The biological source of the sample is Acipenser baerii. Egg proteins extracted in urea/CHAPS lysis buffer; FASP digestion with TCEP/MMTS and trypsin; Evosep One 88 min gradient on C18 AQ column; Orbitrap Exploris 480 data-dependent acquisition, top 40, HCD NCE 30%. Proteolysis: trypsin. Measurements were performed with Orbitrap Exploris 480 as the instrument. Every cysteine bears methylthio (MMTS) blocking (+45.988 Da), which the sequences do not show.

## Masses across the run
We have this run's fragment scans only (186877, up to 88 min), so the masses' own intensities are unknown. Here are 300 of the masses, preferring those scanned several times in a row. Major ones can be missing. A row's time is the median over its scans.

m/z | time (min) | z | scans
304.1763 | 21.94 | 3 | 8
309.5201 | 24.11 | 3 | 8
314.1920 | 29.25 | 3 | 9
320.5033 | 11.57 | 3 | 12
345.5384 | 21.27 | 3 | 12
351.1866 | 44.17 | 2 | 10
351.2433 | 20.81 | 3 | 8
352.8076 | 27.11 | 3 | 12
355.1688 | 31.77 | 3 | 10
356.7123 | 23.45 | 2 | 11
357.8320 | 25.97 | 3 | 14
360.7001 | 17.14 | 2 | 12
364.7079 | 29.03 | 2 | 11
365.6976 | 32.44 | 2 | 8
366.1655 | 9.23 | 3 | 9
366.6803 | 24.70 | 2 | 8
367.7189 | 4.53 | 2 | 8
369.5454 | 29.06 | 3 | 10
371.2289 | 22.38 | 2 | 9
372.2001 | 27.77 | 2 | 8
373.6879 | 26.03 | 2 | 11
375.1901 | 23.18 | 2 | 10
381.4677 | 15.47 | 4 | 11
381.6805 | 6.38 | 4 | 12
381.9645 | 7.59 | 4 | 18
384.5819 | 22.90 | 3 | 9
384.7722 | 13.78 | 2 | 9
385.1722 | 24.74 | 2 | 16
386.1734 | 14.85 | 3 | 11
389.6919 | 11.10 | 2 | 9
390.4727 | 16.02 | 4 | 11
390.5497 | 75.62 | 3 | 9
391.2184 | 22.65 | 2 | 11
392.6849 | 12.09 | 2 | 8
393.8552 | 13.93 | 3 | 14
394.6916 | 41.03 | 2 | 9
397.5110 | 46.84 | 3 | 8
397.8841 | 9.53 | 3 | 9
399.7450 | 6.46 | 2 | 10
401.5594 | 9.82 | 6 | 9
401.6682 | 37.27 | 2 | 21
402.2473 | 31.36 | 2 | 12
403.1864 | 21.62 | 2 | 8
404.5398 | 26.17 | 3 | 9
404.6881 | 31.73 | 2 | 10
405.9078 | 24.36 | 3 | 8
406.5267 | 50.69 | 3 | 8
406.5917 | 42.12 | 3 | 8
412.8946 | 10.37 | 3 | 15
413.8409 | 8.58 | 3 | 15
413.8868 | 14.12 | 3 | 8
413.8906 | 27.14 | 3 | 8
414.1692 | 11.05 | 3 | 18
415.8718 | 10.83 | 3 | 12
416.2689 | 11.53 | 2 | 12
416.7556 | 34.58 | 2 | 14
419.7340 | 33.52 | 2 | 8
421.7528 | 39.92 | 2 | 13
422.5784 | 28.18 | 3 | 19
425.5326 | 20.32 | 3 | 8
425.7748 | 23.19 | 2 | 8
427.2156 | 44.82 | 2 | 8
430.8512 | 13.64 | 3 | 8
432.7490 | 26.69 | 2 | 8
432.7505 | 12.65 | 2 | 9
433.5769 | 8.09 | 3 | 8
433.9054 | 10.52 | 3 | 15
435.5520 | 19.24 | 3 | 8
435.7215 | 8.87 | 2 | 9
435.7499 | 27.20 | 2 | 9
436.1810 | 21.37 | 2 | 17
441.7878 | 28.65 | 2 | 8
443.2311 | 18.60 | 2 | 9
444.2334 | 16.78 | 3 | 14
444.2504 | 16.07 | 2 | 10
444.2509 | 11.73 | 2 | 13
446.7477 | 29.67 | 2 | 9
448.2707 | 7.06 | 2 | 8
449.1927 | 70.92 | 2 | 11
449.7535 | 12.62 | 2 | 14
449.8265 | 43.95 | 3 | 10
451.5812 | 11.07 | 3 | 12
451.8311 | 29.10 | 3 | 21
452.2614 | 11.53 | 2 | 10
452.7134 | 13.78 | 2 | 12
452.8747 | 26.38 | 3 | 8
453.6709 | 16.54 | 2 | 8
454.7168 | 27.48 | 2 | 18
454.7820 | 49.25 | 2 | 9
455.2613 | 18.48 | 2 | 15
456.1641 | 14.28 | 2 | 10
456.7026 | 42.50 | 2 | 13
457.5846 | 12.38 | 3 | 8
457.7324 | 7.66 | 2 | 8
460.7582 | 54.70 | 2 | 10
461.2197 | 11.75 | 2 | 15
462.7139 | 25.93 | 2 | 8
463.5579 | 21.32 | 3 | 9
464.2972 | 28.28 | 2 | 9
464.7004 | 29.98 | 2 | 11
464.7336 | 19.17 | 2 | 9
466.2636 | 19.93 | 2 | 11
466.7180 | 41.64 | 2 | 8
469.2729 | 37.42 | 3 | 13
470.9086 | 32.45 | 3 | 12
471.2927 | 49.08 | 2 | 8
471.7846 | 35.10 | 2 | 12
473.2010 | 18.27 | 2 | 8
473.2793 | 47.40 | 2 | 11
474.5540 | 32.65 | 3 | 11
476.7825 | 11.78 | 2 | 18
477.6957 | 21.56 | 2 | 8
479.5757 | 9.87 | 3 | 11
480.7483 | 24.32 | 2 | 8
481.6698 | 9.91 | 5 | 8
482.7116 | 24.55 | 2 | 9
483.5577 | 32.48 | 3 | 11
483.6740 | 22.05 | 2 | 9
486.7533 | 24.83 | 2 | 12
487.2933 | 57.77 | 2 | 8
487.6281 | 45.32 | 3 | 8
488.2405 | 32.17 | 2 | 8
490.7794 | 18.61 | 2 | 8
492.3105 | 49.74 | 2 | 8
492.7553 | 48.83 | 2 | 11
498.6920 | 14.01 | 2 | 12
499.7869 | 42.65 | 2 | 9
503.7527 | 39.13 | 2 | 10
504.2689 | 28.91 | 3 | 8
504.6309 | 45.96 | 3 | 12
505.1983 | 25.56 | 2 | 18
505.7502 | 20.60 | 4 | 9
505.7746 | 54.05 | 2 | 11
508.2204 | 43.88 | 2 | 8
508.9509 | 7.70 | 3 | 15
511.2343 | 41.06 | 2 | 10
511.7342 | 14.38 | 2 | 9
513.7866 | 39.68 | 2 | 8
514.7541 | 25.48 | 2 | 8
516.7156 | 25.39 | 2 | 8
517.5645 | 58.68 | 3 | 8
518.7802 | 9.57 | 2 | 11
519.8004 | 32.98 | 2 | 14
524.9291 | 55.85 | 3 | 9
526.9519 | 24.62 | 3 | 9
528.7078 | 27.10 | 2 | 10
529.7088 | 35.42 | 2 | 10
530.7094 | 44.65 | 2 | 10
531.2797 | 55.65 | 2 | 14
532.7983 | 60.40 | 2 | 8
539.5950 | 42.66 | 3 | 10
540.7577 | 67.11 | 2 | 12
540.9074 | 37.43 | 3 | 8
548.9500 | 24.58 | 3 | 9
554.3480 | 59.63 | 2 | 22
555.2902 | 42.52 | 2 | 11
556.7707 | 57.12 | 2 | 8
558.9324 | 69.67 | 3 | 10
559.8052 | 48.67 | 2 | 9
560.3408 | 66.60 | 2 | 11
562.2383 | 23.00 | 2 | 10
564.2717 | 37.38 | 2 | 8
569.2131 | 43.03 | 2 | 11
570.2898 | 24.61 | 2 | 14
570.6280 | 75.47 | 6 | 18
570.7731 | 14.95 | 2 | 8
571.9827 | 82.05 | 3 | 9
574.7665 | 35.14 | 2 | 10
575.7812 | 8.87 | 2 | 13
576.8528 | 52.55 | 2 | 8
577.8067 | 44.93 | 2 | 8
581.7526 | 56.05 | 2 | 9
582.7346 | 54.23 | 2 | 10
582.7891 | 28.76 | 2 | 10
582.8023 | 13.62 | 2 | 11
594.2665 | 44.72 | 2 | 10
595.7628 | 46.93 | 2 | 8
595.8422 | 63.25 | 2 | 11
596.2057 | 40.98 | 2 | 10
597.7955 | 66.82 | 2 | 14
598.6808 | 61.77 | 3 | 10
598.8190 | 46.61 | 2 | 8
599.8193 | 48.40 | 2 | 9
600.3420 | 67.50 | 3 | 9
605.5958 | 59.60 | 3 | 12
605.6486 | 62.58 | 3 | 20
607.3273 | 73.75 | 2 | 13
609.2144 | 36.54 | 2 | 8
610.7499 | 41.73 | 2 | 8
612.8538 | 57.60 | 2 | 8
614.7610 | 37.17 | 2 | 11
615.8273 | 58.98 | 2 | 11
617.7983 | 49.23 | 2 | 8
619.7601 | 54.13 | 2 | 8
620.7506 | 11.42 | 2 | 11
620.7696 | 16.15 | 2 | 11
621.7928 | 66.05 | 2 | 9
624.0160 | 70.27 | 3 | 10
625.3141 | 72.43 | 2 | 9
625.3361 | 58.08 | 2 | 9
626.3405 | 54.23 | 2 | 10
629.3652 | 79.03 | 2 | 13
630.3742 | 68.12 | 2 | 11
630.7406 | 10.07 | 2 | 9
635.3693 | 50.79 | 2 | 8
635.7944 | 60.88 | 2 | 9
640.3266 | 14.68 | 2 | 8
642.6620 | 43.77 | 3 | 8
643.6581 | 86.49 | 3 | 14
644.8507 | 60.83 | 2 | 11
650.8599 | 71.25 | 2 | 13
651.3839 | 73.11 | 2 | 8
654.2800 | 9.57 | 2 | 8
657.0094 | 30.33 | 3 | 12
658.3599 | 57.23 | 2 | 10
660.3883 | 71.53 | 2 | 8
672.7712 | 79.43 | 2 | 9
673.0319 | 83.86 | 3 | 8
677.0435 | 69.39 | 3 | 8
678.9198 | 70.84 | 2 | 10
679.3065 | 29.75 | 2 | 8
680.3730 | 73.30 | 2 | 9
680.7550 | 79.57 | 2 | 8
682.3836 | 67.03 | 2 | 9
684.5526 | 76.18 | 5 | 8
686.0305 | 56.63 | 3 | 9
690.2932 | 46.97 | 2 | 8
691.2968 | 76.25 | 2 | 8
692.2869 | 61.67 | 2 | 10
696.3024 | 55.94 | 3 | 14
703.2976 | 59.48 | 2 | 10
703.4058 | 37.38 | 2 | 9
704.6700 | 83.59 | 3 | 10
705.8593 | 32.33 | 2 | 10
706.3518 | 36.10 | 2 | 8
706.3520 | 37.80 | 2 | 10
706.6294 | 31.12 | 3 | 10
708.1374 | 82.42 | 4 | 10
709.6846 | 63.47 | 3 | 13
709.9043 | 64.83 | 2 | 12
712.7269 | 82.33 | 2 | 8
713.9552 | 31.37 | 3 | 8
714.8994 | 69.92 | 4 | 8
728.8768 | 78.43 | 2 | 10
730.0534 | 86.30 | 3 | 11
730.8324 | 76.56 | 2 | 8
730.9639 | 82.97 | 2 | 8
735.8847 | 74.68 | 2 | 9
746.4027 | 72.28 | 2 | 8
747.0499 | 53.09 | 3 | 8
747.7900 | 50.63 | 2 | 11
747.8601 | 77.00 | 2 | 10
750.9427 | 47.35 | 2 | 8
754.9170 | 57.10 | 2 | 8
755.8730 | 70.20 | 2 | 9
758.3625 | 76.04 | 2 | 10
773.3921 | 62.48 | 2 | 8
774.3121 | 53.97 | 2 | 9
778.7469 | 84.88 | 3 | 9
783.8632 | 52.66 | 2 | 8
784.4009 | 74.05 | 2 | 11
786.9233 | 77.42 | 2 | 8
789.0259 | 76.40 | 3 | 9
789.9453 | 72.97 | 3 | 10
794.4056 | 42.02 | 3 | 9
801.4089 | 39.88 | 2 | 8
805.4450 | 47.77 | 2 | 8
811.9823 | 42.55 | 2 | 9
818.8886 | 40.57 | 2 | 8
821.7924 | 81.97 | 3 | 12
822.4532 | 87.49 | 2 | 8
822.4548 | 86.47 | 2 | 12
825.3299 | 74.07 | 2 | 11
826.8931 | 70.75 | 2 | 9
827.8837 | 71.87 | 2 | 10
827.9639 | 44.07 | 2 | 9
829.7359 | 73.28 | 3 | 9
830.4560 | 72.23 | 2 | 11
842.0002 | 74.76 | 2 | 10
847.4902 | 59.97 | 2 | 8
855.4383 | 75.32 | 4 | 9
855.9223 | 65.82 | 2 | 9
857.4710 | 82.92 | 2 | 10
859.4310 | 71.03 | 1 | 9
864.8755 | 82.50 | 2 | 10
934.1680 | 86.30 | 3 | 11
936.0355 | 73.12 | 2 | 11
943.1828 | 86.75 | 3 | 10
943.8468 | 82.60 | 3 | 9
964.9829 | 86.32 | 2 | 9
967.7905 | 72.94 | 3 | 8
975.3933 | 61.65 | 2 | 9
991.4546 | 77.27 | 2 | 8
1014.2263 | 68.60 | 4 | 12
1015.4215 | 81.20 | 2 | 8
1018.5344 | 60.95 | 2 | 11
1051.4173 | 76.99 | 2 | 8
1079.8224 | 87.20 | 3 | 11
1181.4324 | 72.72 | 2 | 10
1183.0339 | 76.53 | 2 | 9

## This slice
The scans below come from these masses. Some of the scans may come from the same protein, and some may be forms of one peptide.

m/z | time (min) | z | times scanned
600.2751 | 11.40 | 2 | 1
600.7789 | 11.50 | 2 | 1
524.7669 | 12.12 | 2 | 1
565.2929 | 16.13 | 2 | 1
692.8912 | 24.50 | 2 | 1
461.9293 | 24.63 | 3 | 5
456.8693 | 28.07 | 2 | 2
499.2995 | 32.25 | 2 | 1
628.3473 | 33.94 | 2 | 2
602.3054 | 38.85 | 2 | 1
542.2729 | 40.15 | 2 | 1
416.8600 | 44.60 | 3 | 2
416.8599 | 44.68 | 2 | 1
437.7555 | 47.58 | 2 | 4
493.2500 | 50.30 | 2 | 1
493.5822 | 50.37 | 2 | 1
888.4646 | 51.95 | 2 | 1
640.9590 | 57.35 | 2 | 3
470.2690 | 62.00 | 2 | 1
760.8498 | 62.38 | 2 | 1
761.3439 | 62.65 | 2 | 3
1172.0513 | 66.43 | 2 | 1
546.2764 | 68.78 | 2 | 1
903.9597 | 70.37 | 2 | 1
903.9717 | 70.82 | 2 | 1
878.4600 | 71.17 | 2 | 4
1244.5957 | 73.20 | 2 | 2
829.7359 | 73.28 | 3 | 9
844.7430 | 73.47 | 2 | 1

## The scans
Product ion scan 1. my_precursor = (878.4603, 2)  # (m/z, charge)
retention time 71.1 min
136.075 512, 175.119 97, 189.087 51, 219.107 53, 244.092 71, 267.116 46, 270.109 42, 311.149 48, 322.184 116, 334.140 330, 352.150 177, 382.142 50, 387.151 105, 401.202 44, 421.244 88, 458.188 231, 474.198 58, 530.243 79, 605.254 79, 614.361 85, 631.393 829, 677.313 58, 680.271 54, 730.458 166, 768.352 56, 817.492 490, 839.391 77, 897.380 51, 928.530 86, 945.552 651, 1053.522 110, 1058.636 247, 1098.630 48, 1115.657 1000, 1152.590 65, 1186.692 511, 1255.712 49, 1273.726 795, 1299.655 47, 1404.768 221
Putative peptide: TSYMSAGLQSVPIVFR, high, 99%
Protein: Pyruvate dehydrogenase E1 component subunit beta (PDHB, A0AAD8FZ47, Acipenser oxyrinchus)
Fragment matches:
y1 175.119
y2 322.184
y5 631.393
y6 730.458
y7 817.492
y8 945.552
y9 1058.636
y10 1115.657
y11 1186.692
y12 1273.726
y13 1404.768
b2 189.087
b3 352.150
y5-NH3 614.361
y8-NH3 928.530
y10-NH3 1098.630
y12-H2O 1255.712
b3-H2O 334.140
b7-H2O 680.271
int SYM 382.142
imm. Y 136.075

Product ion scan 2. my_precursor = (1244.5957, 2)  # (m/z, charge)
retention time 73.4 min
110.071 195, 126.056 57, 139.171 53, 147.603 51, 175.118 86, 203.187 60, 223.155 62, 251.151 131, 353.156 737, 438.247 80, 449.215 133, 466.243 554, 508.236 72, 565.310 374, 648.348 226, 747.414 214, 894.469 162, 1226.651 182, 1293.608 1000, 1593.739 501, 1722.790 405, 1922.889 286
Putative peptide: TNHLVTVEGGWPQFGVGAEICAR via the M+1 peak, fairly high, 90%
Protein: Pyruvate dehydrogenase E1 component subunit beta (PDHB, A0AAD8FZ47, Acipenser oxyrinchus)
Fragment matches:
y1 175.118
y4 508.236
y12 1293.608
y15 1593.739
y16 1722.790
y18 1922.889
b3 353.156
b4 466.243
b5 565.310
b8 894.469
b4-NH3 449.215
b6-H2O 648.348
b7-H2O 747.414
a4 438.247
int HL-CO 223.155
int HL 251.151
imm. H 110.071

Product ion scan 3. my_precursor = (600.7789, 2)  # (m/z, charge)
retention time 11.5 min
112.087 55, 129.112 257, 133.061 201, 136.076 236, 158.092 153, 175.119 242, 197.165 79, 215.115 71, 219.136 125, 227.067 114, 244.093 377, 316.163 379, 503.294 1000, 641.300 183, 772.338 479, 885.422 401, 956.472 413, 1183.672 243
Putative peptide: DQALMEEHAR via the M+1 peak, high, 99%
Protein: Alpha-actinin-1 (EOD39_22066, A0A444UQY4, Acipenser ruthenus)
Fragment matches:
y1 175.119
y5 641.300
y6 772.338
y7 885.422
y8 956.472
b2 244.093
y1-NH3 158.092
b2-NH3 227.067
imm. R-NH3 112.087
imm. R 129.112

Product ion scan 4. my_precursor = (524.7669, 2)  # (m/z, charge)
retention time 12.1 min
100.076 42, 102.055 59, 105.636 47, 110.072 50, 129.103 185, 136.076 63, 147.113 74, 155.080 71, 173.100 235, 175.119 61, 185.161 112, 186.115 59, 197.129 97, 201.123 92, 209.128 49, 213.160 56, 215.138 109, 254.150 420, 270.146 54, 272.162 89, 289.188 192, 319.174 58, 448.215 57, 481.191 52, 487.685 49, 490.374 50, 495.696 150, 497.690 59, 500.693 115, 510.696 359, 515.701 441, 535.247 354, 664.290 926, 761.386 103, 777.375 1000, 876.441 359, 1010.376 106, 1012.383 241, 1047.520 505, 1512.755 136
Putative peptide: ATVLESEGSR, high, 99%
Protein: Stomatin-like protein 2, mitochondrial (Stoml2, A0AAD8GM51, Acipenser oxyrinchus)
Fragment matches:
y1 175.119
y3 319.174
y4 448.215
y5 535.247
y6 664.290
y7 777.375
y8 876.441
b3 272.162
b2-H2O 155.080
b3-H2O 254.150
int TV 201.123
int VL 213.160
imm. E 102.055

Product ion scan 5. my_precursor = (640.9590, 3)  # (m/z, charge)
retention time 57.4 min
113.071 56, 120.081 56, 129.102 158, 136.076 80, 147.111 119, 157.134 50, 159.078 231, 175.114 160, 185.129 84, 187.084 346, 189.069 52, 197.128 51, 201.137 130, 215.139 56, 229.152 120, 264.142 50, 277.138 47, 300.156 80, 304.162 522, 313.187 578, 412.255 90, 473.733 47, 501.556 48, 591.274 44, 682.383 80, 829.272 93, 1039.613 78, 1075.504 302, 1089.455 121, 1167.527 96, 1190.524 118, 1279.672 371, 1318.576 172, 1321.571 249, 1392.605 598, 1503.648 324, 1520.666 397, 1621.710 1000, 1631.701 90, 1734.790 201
Putative peptide: DALTQAMDEELERDER, high, 99%
Protein: Pyruvate dehydrogenase E1 component subunit beta (PDHB, A0AAD8FZ47, Acipenser oxyrinchus)
Fragment matches:
y2 304.162
y7^2+ 473.733
y8 1075.504
y9 1190.524
y10 1321.571
y11 1392.605
y12 1520.666
y13 1621.710
y14 1734.790
b3 300.156
y12-NH3 1503.648
a2 159.078
int AL-CO 157.134
int AL 185.129
int LT-H2O 197.128
int LT 215.139

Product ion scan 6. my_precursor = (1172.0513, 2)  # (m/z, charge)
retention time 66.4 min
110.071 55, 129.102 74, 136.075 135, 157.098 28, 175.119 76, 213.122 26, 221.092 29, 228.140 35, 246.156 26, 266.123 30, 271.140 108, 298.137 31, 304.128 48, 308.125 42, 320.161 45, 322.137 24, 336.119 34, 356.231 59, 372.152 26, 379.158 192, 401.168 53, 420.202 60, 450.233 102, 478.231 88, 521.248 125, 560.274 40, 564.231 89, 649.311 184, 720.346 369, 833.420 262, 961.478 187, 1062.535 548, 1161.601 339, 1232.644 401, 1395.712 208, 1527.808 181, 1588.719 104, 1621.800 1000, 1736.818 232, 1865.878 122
Putative peptide: ASYGVEDPEYAVTQLAQTNMR, high, 99%
Protein: Stomatin-like protein 2, mitochondrial (Stoml2, A0AAD8GM51, Acipenser oxyrinchus)
Fragment matches:
y1 175.119
y3 420.202
y4 521.248
y5 649.311
y6 720.346
y7 833.420
y8 961.478
y9 1062.535
y10 1161.601
y11 1232.644
y12 1395.712
y14 1621.800
y15 1736.818
y16 1865.878
b3 322.137
b4 379.158
b5 478.231
b3-H2O 304.128
a5 450.233
int GV-CO 129.102
int GV 157.098
int YG 221.092
int SYG 308.125
int YGV 320.161
int GVED 401.168
int PEYAV 560.274
imm. Y 136.075

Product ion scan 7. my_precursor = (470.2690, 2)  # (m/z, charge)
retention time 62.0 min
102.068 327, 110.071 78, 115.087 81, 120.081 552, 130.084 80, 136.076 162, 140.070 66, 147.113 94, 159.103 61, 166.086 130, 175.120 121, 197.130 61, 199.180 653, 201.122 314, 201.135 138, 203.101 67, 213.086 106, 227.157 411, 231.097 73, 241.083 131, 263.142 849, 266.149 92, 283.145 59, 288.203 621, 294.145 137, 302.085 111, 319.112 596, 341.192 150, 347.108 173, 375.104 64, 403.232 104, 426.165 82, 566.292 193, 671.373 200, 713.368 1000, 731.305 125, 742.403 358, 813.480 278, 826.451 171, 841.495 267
Putative peptide: LLFYDLR, fairly high, 95%
Protein: Lysine--tRNA ligase (EOD39_3095, A0A444TWK8, Acipenser ruthenus)
Fragment matches:
y1 175.120
y2 288.203
y3 403.232
y4 566.292
y5 713.368
y6 826.451
a2 199.180
imm. F 120.081
imm. Y 136.076

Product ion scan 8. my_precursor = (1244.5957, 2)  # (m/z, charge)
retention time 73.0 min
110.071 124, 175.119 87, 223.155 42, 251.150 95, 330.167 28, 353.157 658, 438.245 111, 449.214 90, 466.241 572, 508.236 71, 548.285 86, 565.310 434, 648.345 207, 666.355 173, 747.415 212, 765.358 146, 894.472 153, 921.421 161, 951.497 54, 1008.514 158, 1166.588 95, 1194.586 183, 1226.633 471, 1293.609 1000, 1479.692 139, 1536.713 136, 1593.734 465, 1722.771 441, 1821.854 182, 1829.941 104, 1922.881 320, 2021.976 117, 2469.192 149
Putative peptide: TNHLVTVEGGWPQFGVGAEICAR via the M+1 peak, high, 99%
Protein: Pyruvate dehydrogenase E1 component subunit beta (PDHB, A0AAD8FZ47, Acipenser oxyrinchus)
Fragment matches:
y1 175.119
y4 508.236
y9 921.421
y12 1293.609
y13 1479.692
y14 1536.713
y15 1593.734
y16 1722.771
y17 1821.854
y18 1922.881
y19 2021.976
b3 353.157
b4 466.241
b5 565.310
b6 666.355
b8 894.472
b9 951.497
b10 1008.514
b11 1194.586
b4-NH3 449.214
b5-NH3 548.285
b6-H2O 648.345
b7-H2O 747.415
a4 438.245
a11 1166.588
int HL-CO 223.155
int HL 251.150
int TVE 330.167
imm. H 110.071

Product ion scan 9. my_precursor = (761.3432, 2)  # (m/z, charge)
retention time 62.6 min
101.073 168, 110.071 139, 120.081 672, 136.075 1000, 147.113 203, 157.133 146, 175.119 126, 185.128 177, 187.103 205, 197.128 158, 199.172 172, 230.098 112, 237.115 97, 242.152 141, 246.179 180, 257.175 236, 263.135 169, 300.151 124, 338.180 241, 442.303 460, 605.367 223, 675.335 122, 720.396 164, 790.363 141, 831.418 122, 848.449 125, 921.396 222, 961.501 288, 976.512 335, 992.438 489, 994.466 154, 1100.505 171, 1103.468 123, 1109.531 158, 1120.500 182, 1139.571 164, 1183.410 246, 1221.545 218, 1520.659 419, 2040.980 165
Putative peptide: DALTQAMDEELER via the M+1 peak, fairly high, 90%
Protein: Pyruvate dehydrogenase E1 component subunit beta (PDHB, A0AAD8FZ47, Acipenser oxyrinchus)
Fragment matches:
y1 175.119
y5 675.335
y6 790.363
y7 921.396
y8 992.438
y9 1120.500
y10 1221.545
b3 300.151
y9-NH3 1103.468
imm. Q 101.073

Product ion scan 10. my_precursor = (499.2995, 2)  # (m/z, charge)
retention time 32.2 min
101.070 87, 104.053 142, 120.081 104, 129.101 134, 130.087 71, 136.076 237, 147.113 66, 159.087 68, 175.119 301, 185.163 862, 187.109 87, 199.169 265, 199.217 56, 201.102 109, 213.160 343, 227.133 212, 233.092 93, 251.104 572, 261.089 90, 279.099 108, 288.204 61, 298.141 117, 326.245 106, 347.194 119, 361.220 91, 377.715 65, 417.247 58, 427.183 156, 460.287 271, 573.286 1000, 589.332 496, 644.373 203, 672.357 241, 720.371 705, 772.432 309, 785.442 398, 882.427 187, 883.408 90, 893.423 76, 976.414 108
Putative peptide: VILVPEAEK, high, 99%
Protein: Synaptic vesicle membrane protein VAT-1-like (EOD39_1406, A0A444UCC5, Acipenser ruthenus)
Fragment matches:
y1 147.113
y3 347.194
y5 573.286
y6 672.357
y7 785.442
b2 213.160
b3 326.245
y1-H2O 129.101
y1-NH3 130.087
a2 185.163
int PEA 298.141
int PEAE 427.183

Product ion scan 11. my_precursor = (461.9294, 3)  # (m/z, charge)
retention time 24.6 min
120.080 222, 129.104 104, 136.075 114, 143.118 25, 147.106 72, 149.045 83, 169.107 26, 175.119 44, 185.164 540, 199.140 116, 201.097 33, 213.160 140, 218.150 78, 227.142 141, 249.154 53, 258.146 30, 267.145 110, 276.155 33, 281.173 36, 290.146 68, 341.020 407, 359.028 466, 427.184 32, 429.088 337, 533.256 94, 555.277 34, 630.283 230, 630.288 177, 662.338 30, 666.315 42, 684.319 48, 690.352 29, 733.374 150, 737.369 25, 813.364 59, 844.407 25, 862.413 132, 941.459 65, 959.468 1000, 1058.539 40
Against scan 10, this peptide measures about 386.18 Da heavier. Shared peaks include that scan's b2. Shifted by that mass: that scan's y3 to 733.374 (y6 here), y5 to 959.468 (y8 here), y6 to 1058.539 (y9 here).
Putative peptide: VILVPEAEKEEK, high, 99%
Protein: Synaptic vesicle membrane protein VAT-1-like (EOD39_1406, A0A444UCC5, Acipenser ruthenus)
Fragment matches:
y2 276.155
y5 662.338
y6 733.374
y7 862.413
y8 959.468
y9 1058.539
b2 213.160
y1-H2O 129.104
y2-H2O 258.146
y7-H2O 844.407
y8-H2O 941.459
a2 185.164
int PEAE 427.184
int PEAEK 555.277
int PEAEKE 684.319

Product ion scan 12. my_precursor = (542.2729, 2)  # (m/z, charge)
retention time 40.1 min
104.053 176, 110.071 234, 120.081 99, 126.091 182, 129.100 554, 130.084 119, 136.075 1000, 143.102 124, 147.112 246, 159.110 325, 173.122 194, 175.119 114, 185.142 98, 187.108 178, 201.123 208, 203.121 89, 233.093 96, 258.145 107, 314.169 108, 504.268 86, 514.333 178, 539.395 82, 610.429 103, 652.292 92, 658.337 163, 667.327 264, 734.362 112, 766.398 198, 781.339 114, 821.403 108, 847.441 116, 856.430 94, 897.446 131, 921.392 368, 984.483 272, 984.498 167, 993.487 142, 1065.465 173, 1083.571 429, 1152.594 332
Putative peptide: VSMVYDLEK, high, 99%
Protein: Lysine--tRNA ligase (EOD39_3095, A0A444TWK8, Acipenser ruthenus)
Fragment matches:
y1 147.112
y4 504.268
y5 667.327
y6 766.398
y7 897.446
y8 984.483
b2 187.108
y1-NH3 130.084
y2-H2O 258.145
a2 159.110
imm. M 104.053
imm. Y 136.075

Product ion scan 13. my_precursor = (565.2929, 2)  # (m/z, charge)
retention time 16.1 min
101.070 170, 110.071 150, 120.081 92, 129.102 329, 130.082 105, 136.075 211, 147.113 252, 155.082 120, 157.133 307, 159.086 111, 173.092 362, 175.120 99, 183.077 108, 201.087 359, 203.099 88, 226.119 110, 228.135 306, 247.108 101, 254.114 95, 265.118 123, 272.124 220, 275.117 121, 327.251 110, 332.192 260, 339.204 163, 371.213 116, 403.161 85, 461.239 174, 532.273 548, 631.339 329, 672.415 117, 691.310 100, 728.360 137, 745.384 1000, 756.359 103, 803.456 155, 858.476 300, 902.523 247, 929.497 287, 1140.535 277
Putative peptide: EAAINVAEGQK, fairly high, 90%
Protein: Stomatin-like protein 2, mitochondrial (Stoml2, A0AAD8GM51, Acipenser oxyrinchus)
Fragment matches:
y1 147.113
y3 332.192
y4 461.239
y5 532.273
y6 631.339
y7 745.384
y8 858.476
y9 929.497
b2 201.087
b3 272.124
y1-H2O 129.102
y7-NH3 728.360
b2-H2O 183.077
b3-H2O 254.114
a2 173.092
int IN 228.135
imm. Q 101.070

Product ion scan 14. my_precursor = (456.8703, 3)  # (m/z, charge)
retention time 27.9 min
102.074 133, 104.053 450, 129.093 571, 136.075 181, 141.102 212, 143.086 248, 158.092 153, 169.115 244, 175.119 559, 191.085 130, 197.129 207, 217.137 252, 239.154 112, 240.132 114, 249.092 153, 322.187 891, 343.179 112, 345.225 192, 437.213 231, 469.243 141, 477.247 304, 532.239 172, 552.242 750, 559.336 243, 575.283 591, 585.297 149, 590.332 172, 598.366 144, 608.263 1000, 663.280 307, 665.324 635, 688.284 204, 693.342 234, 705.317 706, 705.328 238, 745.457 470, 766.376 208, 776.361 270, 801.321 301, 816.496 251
Putative peptide: none found

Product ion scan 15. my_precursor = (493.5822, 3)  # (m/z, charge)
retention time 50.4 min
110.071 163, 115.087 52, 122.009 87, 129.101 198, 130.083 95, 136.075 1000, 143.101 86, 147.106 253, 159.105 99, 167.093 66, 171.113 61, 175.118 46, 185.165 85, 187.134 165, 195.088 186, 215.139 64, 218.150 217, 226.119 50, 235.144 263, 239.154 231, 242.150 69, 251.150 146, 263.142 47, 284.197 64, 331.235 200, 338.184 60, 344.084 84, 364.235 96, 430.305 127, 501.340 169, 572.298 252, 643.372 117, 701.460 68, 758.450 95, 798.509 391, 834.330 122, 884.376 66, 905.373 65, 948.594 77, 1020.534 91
Putative peptide: YVGHCLDAAAVLAK via the M+2 peak, high, 99%
Protein: Pyruvate dehydrogenase E1 component subunit beta (PDHB, A0AAD8FZ47, Acipenser oxyrinchus)
Fragment matches:
y2 218.150
y3 331.235
y4 430.305
y5 501.340
y8 758.450
y10 1020.534
b2 263.142
b7 834.330
b8 905.373
a2 235.144
int GH-CO 167.093
int AV 171.113
int GH 195.088
int AAV 242.150
int AVL 284.197
int GHC 344.084
imm. H 110.071
imm. Y 136.075

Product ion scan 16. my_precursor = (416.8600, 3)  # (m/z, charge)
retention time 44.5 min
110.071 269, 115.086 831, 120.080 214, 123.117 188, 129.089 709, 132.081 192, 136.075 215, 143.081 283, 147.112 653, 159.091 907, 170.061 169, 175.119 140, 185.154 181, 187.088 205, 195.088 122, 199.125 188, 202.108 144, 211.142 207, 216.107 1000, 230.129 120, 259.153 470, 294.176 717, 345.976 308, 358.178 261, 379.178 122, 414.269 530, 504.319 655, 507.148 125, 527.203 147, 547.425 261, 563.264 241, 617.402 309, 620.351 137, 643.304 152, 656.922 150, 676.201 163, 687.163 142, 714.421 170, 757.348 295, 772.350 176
Putative peptide: AAWYGHCPGLK, high, 99%
Protein: Pyruvate dehydrogenase E1 component subunit beta (PDHB, A0AAD8FZ47, Acipenser oxyrinchus)
Fragment matches:
y1 147.112
y4 414.269
y5 563.264
y7 757.348
y7^2+ 379.178
b2 143.081
y4-NH3^2+ 199.125
a2 115.086
int YGHC 507.148
imm. H 110.071
imm. Y 136.075
imm. W 159.091

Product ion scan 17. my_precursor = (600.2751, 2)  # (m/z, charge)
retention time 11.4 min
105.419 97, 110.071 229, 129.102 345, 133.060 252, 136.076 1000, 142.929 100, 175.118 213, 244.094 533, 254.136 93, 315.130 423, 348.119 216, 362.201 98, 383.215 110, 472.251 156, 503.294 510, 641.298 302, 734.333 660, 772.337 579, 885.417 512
Putative peptide: DQALMEEHAR, fairly high, 95%
Protein: Alpha-actinin-1 (EOD39_22066, A0A444UQY4, Acipenser ruthenus)
Fragment matches:
y1 175.118
y3 383.215
y5 641.298
y6 772.337
y7 885.417
b2 244.094
b3 315.130
imm. H 110.071

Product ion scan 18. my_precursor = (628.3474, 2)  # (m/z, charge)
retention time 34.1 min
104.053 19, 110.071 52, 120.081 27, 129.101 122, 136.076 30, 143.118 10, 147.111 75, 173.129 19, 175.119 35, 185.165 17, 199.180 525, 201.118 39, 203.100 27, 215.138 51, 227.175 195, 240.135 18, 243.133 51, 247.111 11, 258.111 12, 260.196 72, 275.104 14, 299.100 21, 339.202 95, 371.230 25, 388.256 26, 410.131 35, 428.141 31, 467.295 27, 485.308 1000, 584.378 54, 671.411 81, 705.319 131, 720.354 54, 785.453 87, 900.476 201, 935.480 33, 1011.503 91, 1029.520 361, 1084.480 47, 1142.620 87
Putative peptide: ILEDNSVPQIK, high, 99%
Protein: Pyruvate dehydrogenase E1 component subunit beta (PDHB, A0AAD8FZ47, Acipenser oxyrinchus)
Fragment matches:
y1 147.111
y2 260.196
y3 388.256
y4 485.308
y5 584.378
y6 671.411
y7 785.453
y8 900.476
y9 1029.520
b2 227.175
y1-H2O 129.101
y3-NH3 371.230
y4-H2O 467.295
y9-H2O 1011.503
a2 199.180
int LE-CO 215.138
int LE 243.133
int PQI 339.202

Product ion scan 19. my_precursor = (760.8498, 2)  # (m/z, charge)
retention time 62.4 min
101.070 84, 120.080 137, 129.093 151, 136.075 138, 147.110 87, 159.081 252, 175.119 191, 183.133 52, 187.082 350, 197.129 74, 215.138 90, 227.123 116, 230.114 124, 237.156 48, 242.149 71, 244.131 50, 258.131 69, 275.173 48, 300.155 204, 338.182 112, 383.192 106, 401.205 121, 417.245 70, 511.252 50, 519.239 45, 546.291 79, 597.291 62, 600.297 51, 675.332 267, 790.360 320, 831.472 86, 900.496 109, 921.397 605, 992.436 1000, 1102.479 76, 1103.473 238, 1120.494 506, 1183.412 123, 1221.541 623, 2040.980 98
Compared with scan 5, this peptide measures about 400.17 Da lighter. Recurring here: that scan's b3. Moved by the same mass: that scan's y8 to 675.332 (y5 here), y9 to 790.360 (y6 here), y10 to 921.397 (y7 here), y11 to 992.436 (y8 here), y12 to 1120.494 (y9 here).
Putative peptide: DALTQAMDEELER, high, 99%
Protein: Pyruvate dehydrogenase E1 component subunit beta (PDHB, A0AAD8FZ47, Acipenser oxyrinchus)
Fragment matches:
y1 175.119
y3 417.245
y4 546.291
y5 675.332
y6 790.360
y7 921.397
y8 992.436
y9 1120.494
y10 1221.541
b3 300.155
b4 401.205
b6 600.297
y9-H2O 1102.479
y9-NH3 1103.473
b4-H2O 383.192
b5-H2O 511.252
int LT-H2O 197.129
int LT 215.138
int TQ 230.114
imm. Q 101.070

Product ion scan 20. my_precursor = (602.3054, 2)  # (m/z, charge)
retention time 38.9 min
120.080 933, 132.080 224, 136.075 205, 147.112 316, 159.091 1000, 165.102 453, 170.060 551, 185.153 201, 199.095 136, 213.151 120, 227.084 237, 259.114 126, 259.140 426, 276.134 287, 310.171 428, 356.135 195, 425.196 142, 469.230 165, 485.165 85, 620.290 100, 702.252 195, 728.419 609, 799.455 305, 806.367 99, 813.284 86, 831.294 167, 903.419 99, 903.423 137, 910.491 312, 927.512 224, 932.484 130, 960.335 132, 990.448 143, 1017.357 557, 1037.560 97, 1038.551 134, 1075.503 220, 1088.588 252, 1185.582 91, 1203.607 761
Putative peptide: VLSPWSAEDAK via the M+1 peak, fairly high, 85%
Protein: Pyruvate dehydrogenase E1 component subunit beta (PDHB, A0AAD8FZ47, Acipenser oxyrinchus)
Fragment matches:
y1 147.112
y6 620.290
y7 806.367
y8 903.419
y9 990.448
imm. W 159.091

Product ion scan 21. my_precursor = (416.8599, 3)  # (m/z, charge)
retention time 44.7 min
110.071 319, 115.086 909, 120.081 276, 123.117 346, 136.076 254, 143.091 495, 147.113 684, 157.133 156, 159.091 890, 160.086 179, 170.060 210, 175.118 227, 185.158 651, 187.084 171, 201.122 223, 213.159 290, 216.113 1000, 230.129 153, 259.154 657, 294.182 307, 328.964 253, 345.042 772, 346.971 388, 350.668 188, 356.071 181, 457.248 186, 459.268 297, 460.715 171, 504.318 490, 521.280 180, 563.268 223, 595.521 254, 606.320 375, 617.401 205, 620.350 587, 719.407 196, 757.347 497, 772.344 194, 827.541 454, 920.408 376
The same precursor as scan 16 and at about the same time. Shared peaks include scan 16's y1, y5 and y7.
Putative peptide: AAWYGHCPGLK, high, 99%
Protein: Pyruvate dehydrogenase E1 component subunit beta (PDHB, A0AAD8FZ47, Acipenser oxyrinchus)
Fragment matches:
y1 147.113
y5 563.268
y6^2+ 350.668
y7 757.347
y8 920.408
y8^2+ 460.715
a2 115.086
imm. H 110.071
imm. Y 136.076
imm. W 159.091

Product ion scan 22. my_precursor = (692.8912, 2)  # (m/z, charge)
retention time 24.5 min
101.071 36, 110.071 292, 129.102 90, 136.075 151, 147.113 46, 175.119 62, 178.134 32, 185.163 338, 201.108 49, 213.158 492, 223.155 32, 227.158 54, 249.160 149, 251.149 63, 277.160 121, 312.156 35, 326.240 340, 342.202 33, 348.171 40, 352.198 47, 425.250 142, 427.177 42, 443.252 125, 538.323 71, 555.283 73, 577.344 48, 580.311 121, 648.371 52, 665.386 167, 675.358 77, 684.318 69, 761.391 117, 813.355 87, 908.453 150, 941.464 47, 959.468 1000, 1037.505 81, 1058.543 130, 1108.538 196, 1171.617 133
Putative peptide: VILVPEAEKEEK via the M+1 peak, medium, 80%
Protein: Synaptic vesicle membrane protein VAT-1-like (EOD39_1406, A0A444UCC5, Acipenser ruthenus), if the peptide is right
Fragment matches:
y1 147.113
y8 959.468
y9 1058.543
y10 1171.617
b2 213.158
b3 326.240
y1-H2O 129.102
y8-H2O 941.464
a2 185.163
int PEAEKE 684.318

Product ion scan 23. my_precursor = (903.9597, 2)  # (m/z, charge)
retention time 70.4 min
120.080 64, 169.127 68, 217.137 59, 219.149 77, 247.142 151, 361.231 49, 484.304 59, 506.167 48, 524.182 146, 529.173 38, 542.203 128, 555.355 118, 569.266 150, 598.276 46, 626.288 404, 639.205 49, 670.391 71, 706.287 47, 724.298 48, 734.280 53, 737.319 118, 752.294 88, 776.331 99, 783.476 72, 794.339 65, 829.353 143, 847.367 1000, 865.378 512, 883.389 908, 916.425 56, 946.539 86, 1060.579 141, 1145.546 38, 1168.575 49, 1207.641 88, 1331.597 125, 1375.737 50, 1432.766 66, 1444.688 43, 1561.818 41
Putative peptide: IMEGPAFNYLDAPVIR via the M+1 peak, fairly high, 90%
Protein: Pyruvate dehydrogenase E1 component subunit beta (PDHB, A0AAD8FZ47, Acipenser oxyrinchus)
Fragment matches:
y5 555.355
y6 670.391
y7 783.476
y8 946.539
y9 1060.579
y10 1207.641
y12 1375.737
y13 1432.766
y14 1561.818
a2 217.137
imm. F 120.080

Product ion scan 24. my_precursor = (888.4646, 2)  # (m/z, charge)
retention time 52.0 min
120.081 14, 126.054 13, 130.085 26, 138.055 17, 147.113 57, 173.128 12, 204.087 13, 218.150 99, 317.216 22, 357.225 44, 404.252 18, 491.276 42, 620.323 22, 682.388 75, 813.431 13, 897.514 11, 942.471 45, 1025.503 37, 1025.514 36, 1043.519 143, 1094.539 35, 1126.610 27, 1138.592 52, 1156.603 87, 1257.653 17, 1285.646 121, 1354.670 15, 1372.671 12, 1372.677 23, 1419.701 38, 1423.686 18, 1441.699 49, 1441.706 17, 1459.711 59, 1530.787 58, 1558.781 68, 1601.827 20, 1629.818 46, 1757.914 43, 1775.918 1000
Putative peptide: SIRPLDMETIESSVAK, high, 99%
Protein: Pyruvate dehydrogenase E1 component subunit beta (PDHB, A0AAD8FZ47, Acipenser oxyrinchus)
Fragment matches:
y1 147.113
y2 218.150
y3 317.216
y4 404.252
y6 620.323
y10 1094.539
y13 1419.701
b3 357.225
b6 682.388
b7 813.431
b8 942.471
b9 1043.519
b10 1156.603
b11 1285.646
b12 1372.677
b13 1459.711
b14 1558.781
b15 1629.818
y1-NH3 130.085
b9-H2O 1025.503
b10-H2O 1138.592
b12-H2O 1354.670
b13-H2O 1441.699
a2 173.128
a11 1257.653
a14 1530.787
a15 1601.827
precursor 1775.918

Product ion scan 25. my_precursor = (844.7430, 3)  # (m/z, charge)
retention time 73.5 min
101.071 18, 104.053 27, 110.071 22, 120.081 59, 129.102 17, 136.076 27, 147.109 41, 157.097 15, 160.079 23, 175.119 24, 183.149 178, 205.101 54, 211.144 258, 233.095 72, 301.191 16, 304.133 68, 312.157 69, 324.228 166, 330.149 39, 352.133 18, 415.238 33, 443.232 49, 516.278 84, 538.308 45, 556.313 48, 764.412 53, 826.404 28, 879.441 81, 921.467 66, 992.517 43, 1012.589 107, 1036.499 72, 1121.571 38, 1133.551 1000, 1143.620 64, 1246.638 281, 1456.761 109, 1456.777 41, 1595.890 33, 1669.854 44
Putative peptide: VQYHPEGPEGPAFEIDFTPPFR via the M+2 peak, low, 60%
Protein: Lysine--tRNA ligase (EOD39_3095, A0A444TWK8, Acipenser ruthenus), if the peptide is right
Fragment matches:
y1 175.119
y6 764.412
y7 879.441
y8 992.517
y9 1121.571
b15^2+ 826.404
imm. Q 101.071
imm. H 110.071
imm. F 120.081
imm. Y 136.076

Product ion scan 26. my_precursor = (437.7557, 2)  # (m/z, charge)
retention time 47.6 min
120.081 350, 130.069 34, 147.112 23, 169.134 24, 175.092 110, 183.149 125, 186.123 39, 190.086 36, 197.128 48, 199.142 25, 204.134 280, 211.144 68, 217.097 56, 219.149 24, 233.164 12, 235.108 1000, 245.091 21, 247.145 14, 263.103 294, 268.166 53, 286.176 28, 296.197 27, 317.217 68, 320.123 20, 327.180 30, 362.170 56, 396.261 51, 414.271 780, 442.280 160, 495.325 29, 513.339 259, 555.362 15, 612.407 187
Putative peptide: DFVVPIGK, high, 99%
Protein: a variant or close relative of Pyruvate dehydrogenase E1 component subunit beta (PDHB, A0AAD8FZ47, Acipenser oxyrinchus)
Fragment matches:
y1 147.112
y2 204.134
y3 317.217
y4 414.271
y5 513.339
y6 612.407
b2 263.103
b3 362.170
y2-H2O 186.123
y4-H2O 396.261
b2-H2O 245.091
a2 235.108
int VP-CO 169.134
int PI-CO 183.149
int VP 197.128
int VV 199.142
int PI 211.144
int FV-CO 219.149
int FV 247.145
int PIG 268.166
int VVP 296.197
imm. F 120.081

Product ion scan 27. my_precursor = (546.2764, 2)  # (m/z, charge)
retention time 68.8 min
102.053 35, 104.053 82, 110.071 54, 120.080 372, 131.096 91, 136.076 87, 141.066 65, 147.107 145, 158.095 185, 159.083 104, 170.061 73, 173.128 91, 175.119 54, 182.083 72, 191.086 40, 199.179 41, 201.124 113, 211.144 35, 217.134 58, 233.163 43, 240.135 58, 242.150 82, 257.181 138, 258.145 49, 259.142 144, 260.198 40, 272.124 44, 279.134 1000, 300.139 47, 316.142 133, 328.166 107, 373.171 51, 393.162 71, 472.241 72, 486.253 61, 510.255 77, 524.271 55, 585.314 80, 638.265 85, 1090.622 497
Putative peptide: VTGVDIPMPY, high, 99%
Protein: Pyruvate dehydrogenase E1 component subunit beta (PDHB, A0AAD8FZ47, Acipenser oxyrinchus)
Fragment matches:
y1 182.083
y2 279.134
b2 201.124
b3 258.145
b5 472.241
b3-H2O 240.135
a2 173.128
int GVD 272.124
int TGVD 373.171
imm. M 104.053
imm. Y 136.076

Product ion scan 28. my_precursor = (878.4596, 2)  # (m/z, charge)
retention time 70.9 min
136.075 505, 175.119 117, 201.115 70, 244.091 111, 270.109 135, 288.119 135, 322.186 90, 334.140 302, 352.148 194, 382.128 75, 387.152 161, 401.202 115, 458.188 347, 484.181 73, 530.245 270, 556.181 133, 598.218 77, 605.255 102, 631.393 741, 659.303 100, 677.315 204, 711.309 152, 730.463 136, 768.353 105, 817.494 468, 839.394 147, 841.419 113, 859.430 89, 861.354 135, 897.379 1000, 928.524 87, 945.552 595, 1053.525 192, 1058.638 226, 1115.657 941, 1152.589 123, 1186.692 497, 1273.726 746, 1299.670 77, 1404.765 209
The same precursor as scan 1 and at about the same time. Recurring here: scan 1's y6, y7, y8, y9, y10, y11, y12 and y13.
Putative peptide: TSYMSAGLQSVPIVFR, high, 99%
Protein: Pyruvate dehydrogenase E1 component subunit beta (PDHB, A0AAD8FZ47, Acipenser oxyrinchus)
Fragment matches:
y1 175.119
y2 322.186
y5 631.393
y6 730.463
y7 817.494
y8 945.552
y9 1058.638
y10 1115.657
y11 1186.692
y12 1273.726
y13 1404.765
b3 352.148
y8-NH3 928.524
b3-H2O 334.140
imm. Y 136.075

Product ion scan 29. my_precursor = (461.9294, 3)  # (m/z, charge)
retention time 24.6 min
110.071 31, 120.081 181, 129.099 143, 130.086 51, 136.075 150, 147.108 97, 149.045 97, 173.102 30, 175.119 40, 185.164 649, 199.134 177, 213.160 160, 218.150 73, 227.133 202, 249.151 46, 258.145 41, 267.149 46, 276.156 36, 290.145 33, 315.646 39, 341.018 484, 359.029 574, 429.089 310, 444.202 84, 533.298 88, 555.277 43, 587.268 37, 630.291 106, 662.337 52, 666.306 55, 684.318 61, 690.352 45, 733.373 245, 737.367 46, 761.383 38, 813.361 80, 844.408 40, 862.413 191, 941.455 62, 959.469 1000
Same precursor as scan 11 and at about the same time. The peaks in common include that scan's b2, y2, y5, y6, y7 and y8.
Putative peptide: VILVPEAEKEEK, high, 99%
Protein: Synaptic vesicle membrane protein VAT-1-like (EOD39_1406, A0A444UCC5, Acipenser ruthenus)
Fragment matches:
y2 276.156
y4 533.298
y4^2+ 267.149
y5 662.337
y6 733.373
y7 862.413
y8 959.469
b2 213.160
y1-NH3 130.086
y2-H2O 258.145
y7-H2O 844.408
y8-H2O 941.455
a2 185.164
int PEAEK 555.277
int PEAEKE 684.318

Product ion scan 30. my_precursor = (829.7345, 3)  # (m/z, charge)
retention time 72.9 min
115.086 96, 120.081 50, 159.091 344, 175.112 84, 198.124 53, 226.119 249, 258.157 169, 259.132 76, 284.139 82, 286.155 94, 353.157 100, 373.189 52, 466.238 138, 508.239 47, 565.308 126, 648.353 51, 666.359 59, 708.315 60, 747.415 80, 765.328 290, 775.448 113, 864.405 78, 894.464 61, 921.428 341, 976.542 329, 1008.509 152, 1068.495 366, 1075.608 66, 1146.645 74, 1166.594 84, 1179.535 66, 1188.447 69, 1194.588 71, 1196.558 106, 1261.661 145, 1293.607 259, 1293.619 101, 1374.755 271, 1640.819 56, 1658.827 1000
Putative peptide: TNHLVTVEGGWPQFGVGAEICAR, high, 99%
Protein: Pyruvate dehydrogenase E1 component subunit beta (PDHB, A0AAD8FZ47, Acipenser oxyrinchus)
Fragment matches:
y4 508.239
y6 708.315
y8 864.405
y9 921.428
y10 1068.495
y11 1196.558
y12 1293.607
b3 353.157
b4 466.238
b5 565.308
b6 666.359
b8 894.464
b10 1008.509
b11 1194.588
y11-NH3 1179.535
b7-H2O 747.415
a11 1166.594
int PQ-CO 198.124
int PQ 226.119
int WP 284.139
int PQF 373.189
imm. F 120.081
imm. W 159.091

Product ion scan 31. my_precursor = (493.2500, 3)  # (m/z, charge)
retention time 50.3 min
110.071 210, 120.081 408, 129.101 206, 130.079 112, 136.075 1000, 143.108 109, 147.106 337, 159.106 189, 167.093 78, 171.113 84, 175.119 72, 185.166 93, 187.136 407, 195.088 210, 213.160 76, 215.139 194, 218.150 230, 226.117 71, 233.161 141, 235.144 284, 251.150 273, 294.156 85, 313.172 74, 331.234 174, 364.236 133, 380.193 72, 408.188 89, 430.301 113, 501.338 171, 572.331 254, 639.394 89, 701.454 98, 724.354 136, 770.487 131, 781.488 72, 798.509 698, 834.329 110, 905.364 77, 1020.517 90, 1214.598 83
Putative peptide: YVGHCLDAAAVLAK via the M+1 peak, high, 99%
Protein: Pyruvate dehydrogenase E1 component subunit beta (PDHB, A0AAD8FZ47, Acipenser oxyrinchus)
Fragment matches:
y2 218.150
y3 331.234
y4 430.301
y5 501.338
y10 1020.517
y12 1214.598
b7 834.329
b8 905.364
y1-H2O 129.101
a2 235.144
int VGH 294.156
imm. H 110.071
imm. Y 136.075

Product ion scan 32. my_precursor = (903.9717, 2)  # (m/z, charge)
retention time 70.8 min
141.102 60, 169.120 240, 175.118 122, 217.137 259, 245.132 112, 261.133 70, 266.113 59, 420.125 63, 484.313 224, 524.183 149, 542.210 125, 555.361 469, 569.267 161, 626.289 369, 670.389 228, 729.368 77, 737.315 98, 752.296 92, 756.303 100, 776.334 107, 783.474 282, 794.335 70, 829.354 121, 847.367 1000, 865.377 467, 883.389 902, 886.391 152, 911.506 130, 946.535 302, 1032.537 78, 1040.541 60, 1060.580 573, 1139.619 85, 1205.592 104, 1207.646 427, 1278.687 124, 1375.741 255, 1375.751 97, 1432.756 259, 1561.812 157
Putative peptide: IMEGPAFNYLDAPVIR via the M+1 peak, high, 99%
Protein: Pyruvate dehydrogenase E1 component subunit beta (PDHB, A0AAD8FZ47, Acipenser oxyrinchus)
Fragment matches:
y1 175.118
y5 555.361
y6 670.389
y7 783.474
y8 946.535
y9 1060.580
y10 1207.646
y11 1278.687
y12 1375.741
y13 1432.756
y14 1561.812
b2 245.132
a2 217.137

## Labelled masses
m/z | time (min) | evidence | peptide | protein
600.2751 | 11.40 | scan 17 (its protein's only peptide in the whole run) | DQALMEEHAR | Alpha-actinin-1 (A0A444UQY4) (rests on one peptide)
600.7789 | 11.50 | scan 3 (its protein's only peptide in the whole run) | DQALMEEHAR via the M+1 peak | Alpha-actinin-1 (A0A444UQY4) (rests on one peptide)
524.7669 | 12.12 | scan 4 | ATVLESEGSR | Stoml2
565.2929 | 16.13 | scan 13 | EAAINVAEGQK | Stoml2
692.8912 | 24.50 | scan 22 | VILVPEAEKEEK via the M+1 peak (uncertain) | Synaptic vesicle membrane protein VAT-1-like (A0A444UCC5), if the peptide is right
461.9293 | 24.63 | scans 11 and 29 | VILVPEAEKEEK | Synaptic vesicle membrane protein VAT-1-like (A0A444UCC5)
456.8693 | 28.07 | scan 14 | unassigned | -
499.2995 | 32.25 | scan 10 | VILVPEAEK | Synaptic vesicle membrane protein VAT-1-like (A0A444UCC5)
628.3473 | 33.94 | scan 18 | ILEDNSVPQIK | PDHB
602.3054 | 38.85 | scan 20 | VLSPWSAEDAK via the M+1 peak | PDHB
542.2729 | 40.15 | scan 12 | VSMVYDLEK | Lysine--tRNA ligase (A0A444TWK8)
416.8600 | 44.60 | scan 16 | AAWYGHCPGLK | PDHB
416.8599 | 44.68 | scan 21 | AAWYGHCPGLK | PDHB
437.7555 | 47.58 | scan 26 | DFVVPIGK | a variant or close relative of PDHB
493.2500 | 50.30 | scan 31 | YVGHCLDAAAVLAK via the M+1 peak | PDHB
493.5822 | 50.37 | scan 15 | YVGHCLDAAAVLAK via the M+2 peak | PDHB
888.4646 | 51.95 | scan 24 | SIRPLDMETIESSVAK | PDHB
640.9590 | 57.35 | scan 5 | DALTQAMDEELERDER | PDHB
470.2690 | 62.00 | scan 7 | LLFYDLR | Lysine--tRNA ligase (A0A444TWK8)
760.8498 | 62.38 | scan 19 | DALTQAMDEELER | PDHB
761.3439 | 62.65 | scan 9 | DALTQAMDEELER via the M+1 peak | PDHB
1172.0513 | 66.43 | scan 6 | ASYGVEDPEYAVTQLAQTNMR | Stoml2
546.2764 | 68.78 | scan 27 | VTGVDIPMPY | PDHB
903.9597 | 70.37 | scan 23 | IMEGPAFNYLDAPVIR via the M+1 peak | PDHB
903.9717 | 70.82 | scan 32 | IMEGPAFNYLDAPVIR via the M+1 peak | PDHB
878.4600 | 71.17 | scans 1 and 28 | TSYMSAGLQSVPIVFR | PDHB
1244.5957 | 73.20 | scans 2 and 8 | TNHLVTVEGGWPQFGVGAEICAR via the M+1 peak | PDHB
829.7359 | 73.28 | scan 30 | TNHLVTVEGGWPQFGVGAEICAR | PDHB
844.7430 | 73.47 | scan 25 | VQYHPEGPEGPAFEIDFTPPFR via the M+2 peak (uncertain) | Lysine--tRNA ligase (A0A444TWK8), if the peptide is right

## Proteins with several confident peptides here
- Scans 1, 2, 5, 8, 9, 15, 16, 18, 19, 20, 21, 23, 24, 26, 27, 28, 30, 31 and 32: 12 peptides of Pyruvate dehydrogenase E1 component subunit beta (PDHB, A0AAD8FZ47, Acipenser oxyrinchus) or of its close relatives.
- Scans 4, 6 and 13: 3 peptides of Stomatin-like protein 2, mitochondrial (Stoml2, A0AAD8GM51, Acipenser oxyrinchus). These scans cover residues 119-139 and 206-226 of its 357 residues.
- Scans 7 and 12: 2 peptides of Lysine--tRNA ligase (EOD39_3095, A0A444TWK8, Acipenser ruthenus). These scans cover residues 111-117 and 363-371 of its 558 residues. Scan 25 may belong here too.
- Scans 10, 11 and 29: 2 peptides of Synaptic vesicle membrane protein VAT-1-like (EOD39_1406, A0A444UCC5, Acipenser ruthenus). These scans cover residues 382-393 of its 397 residues. Scan 22 may belong here too.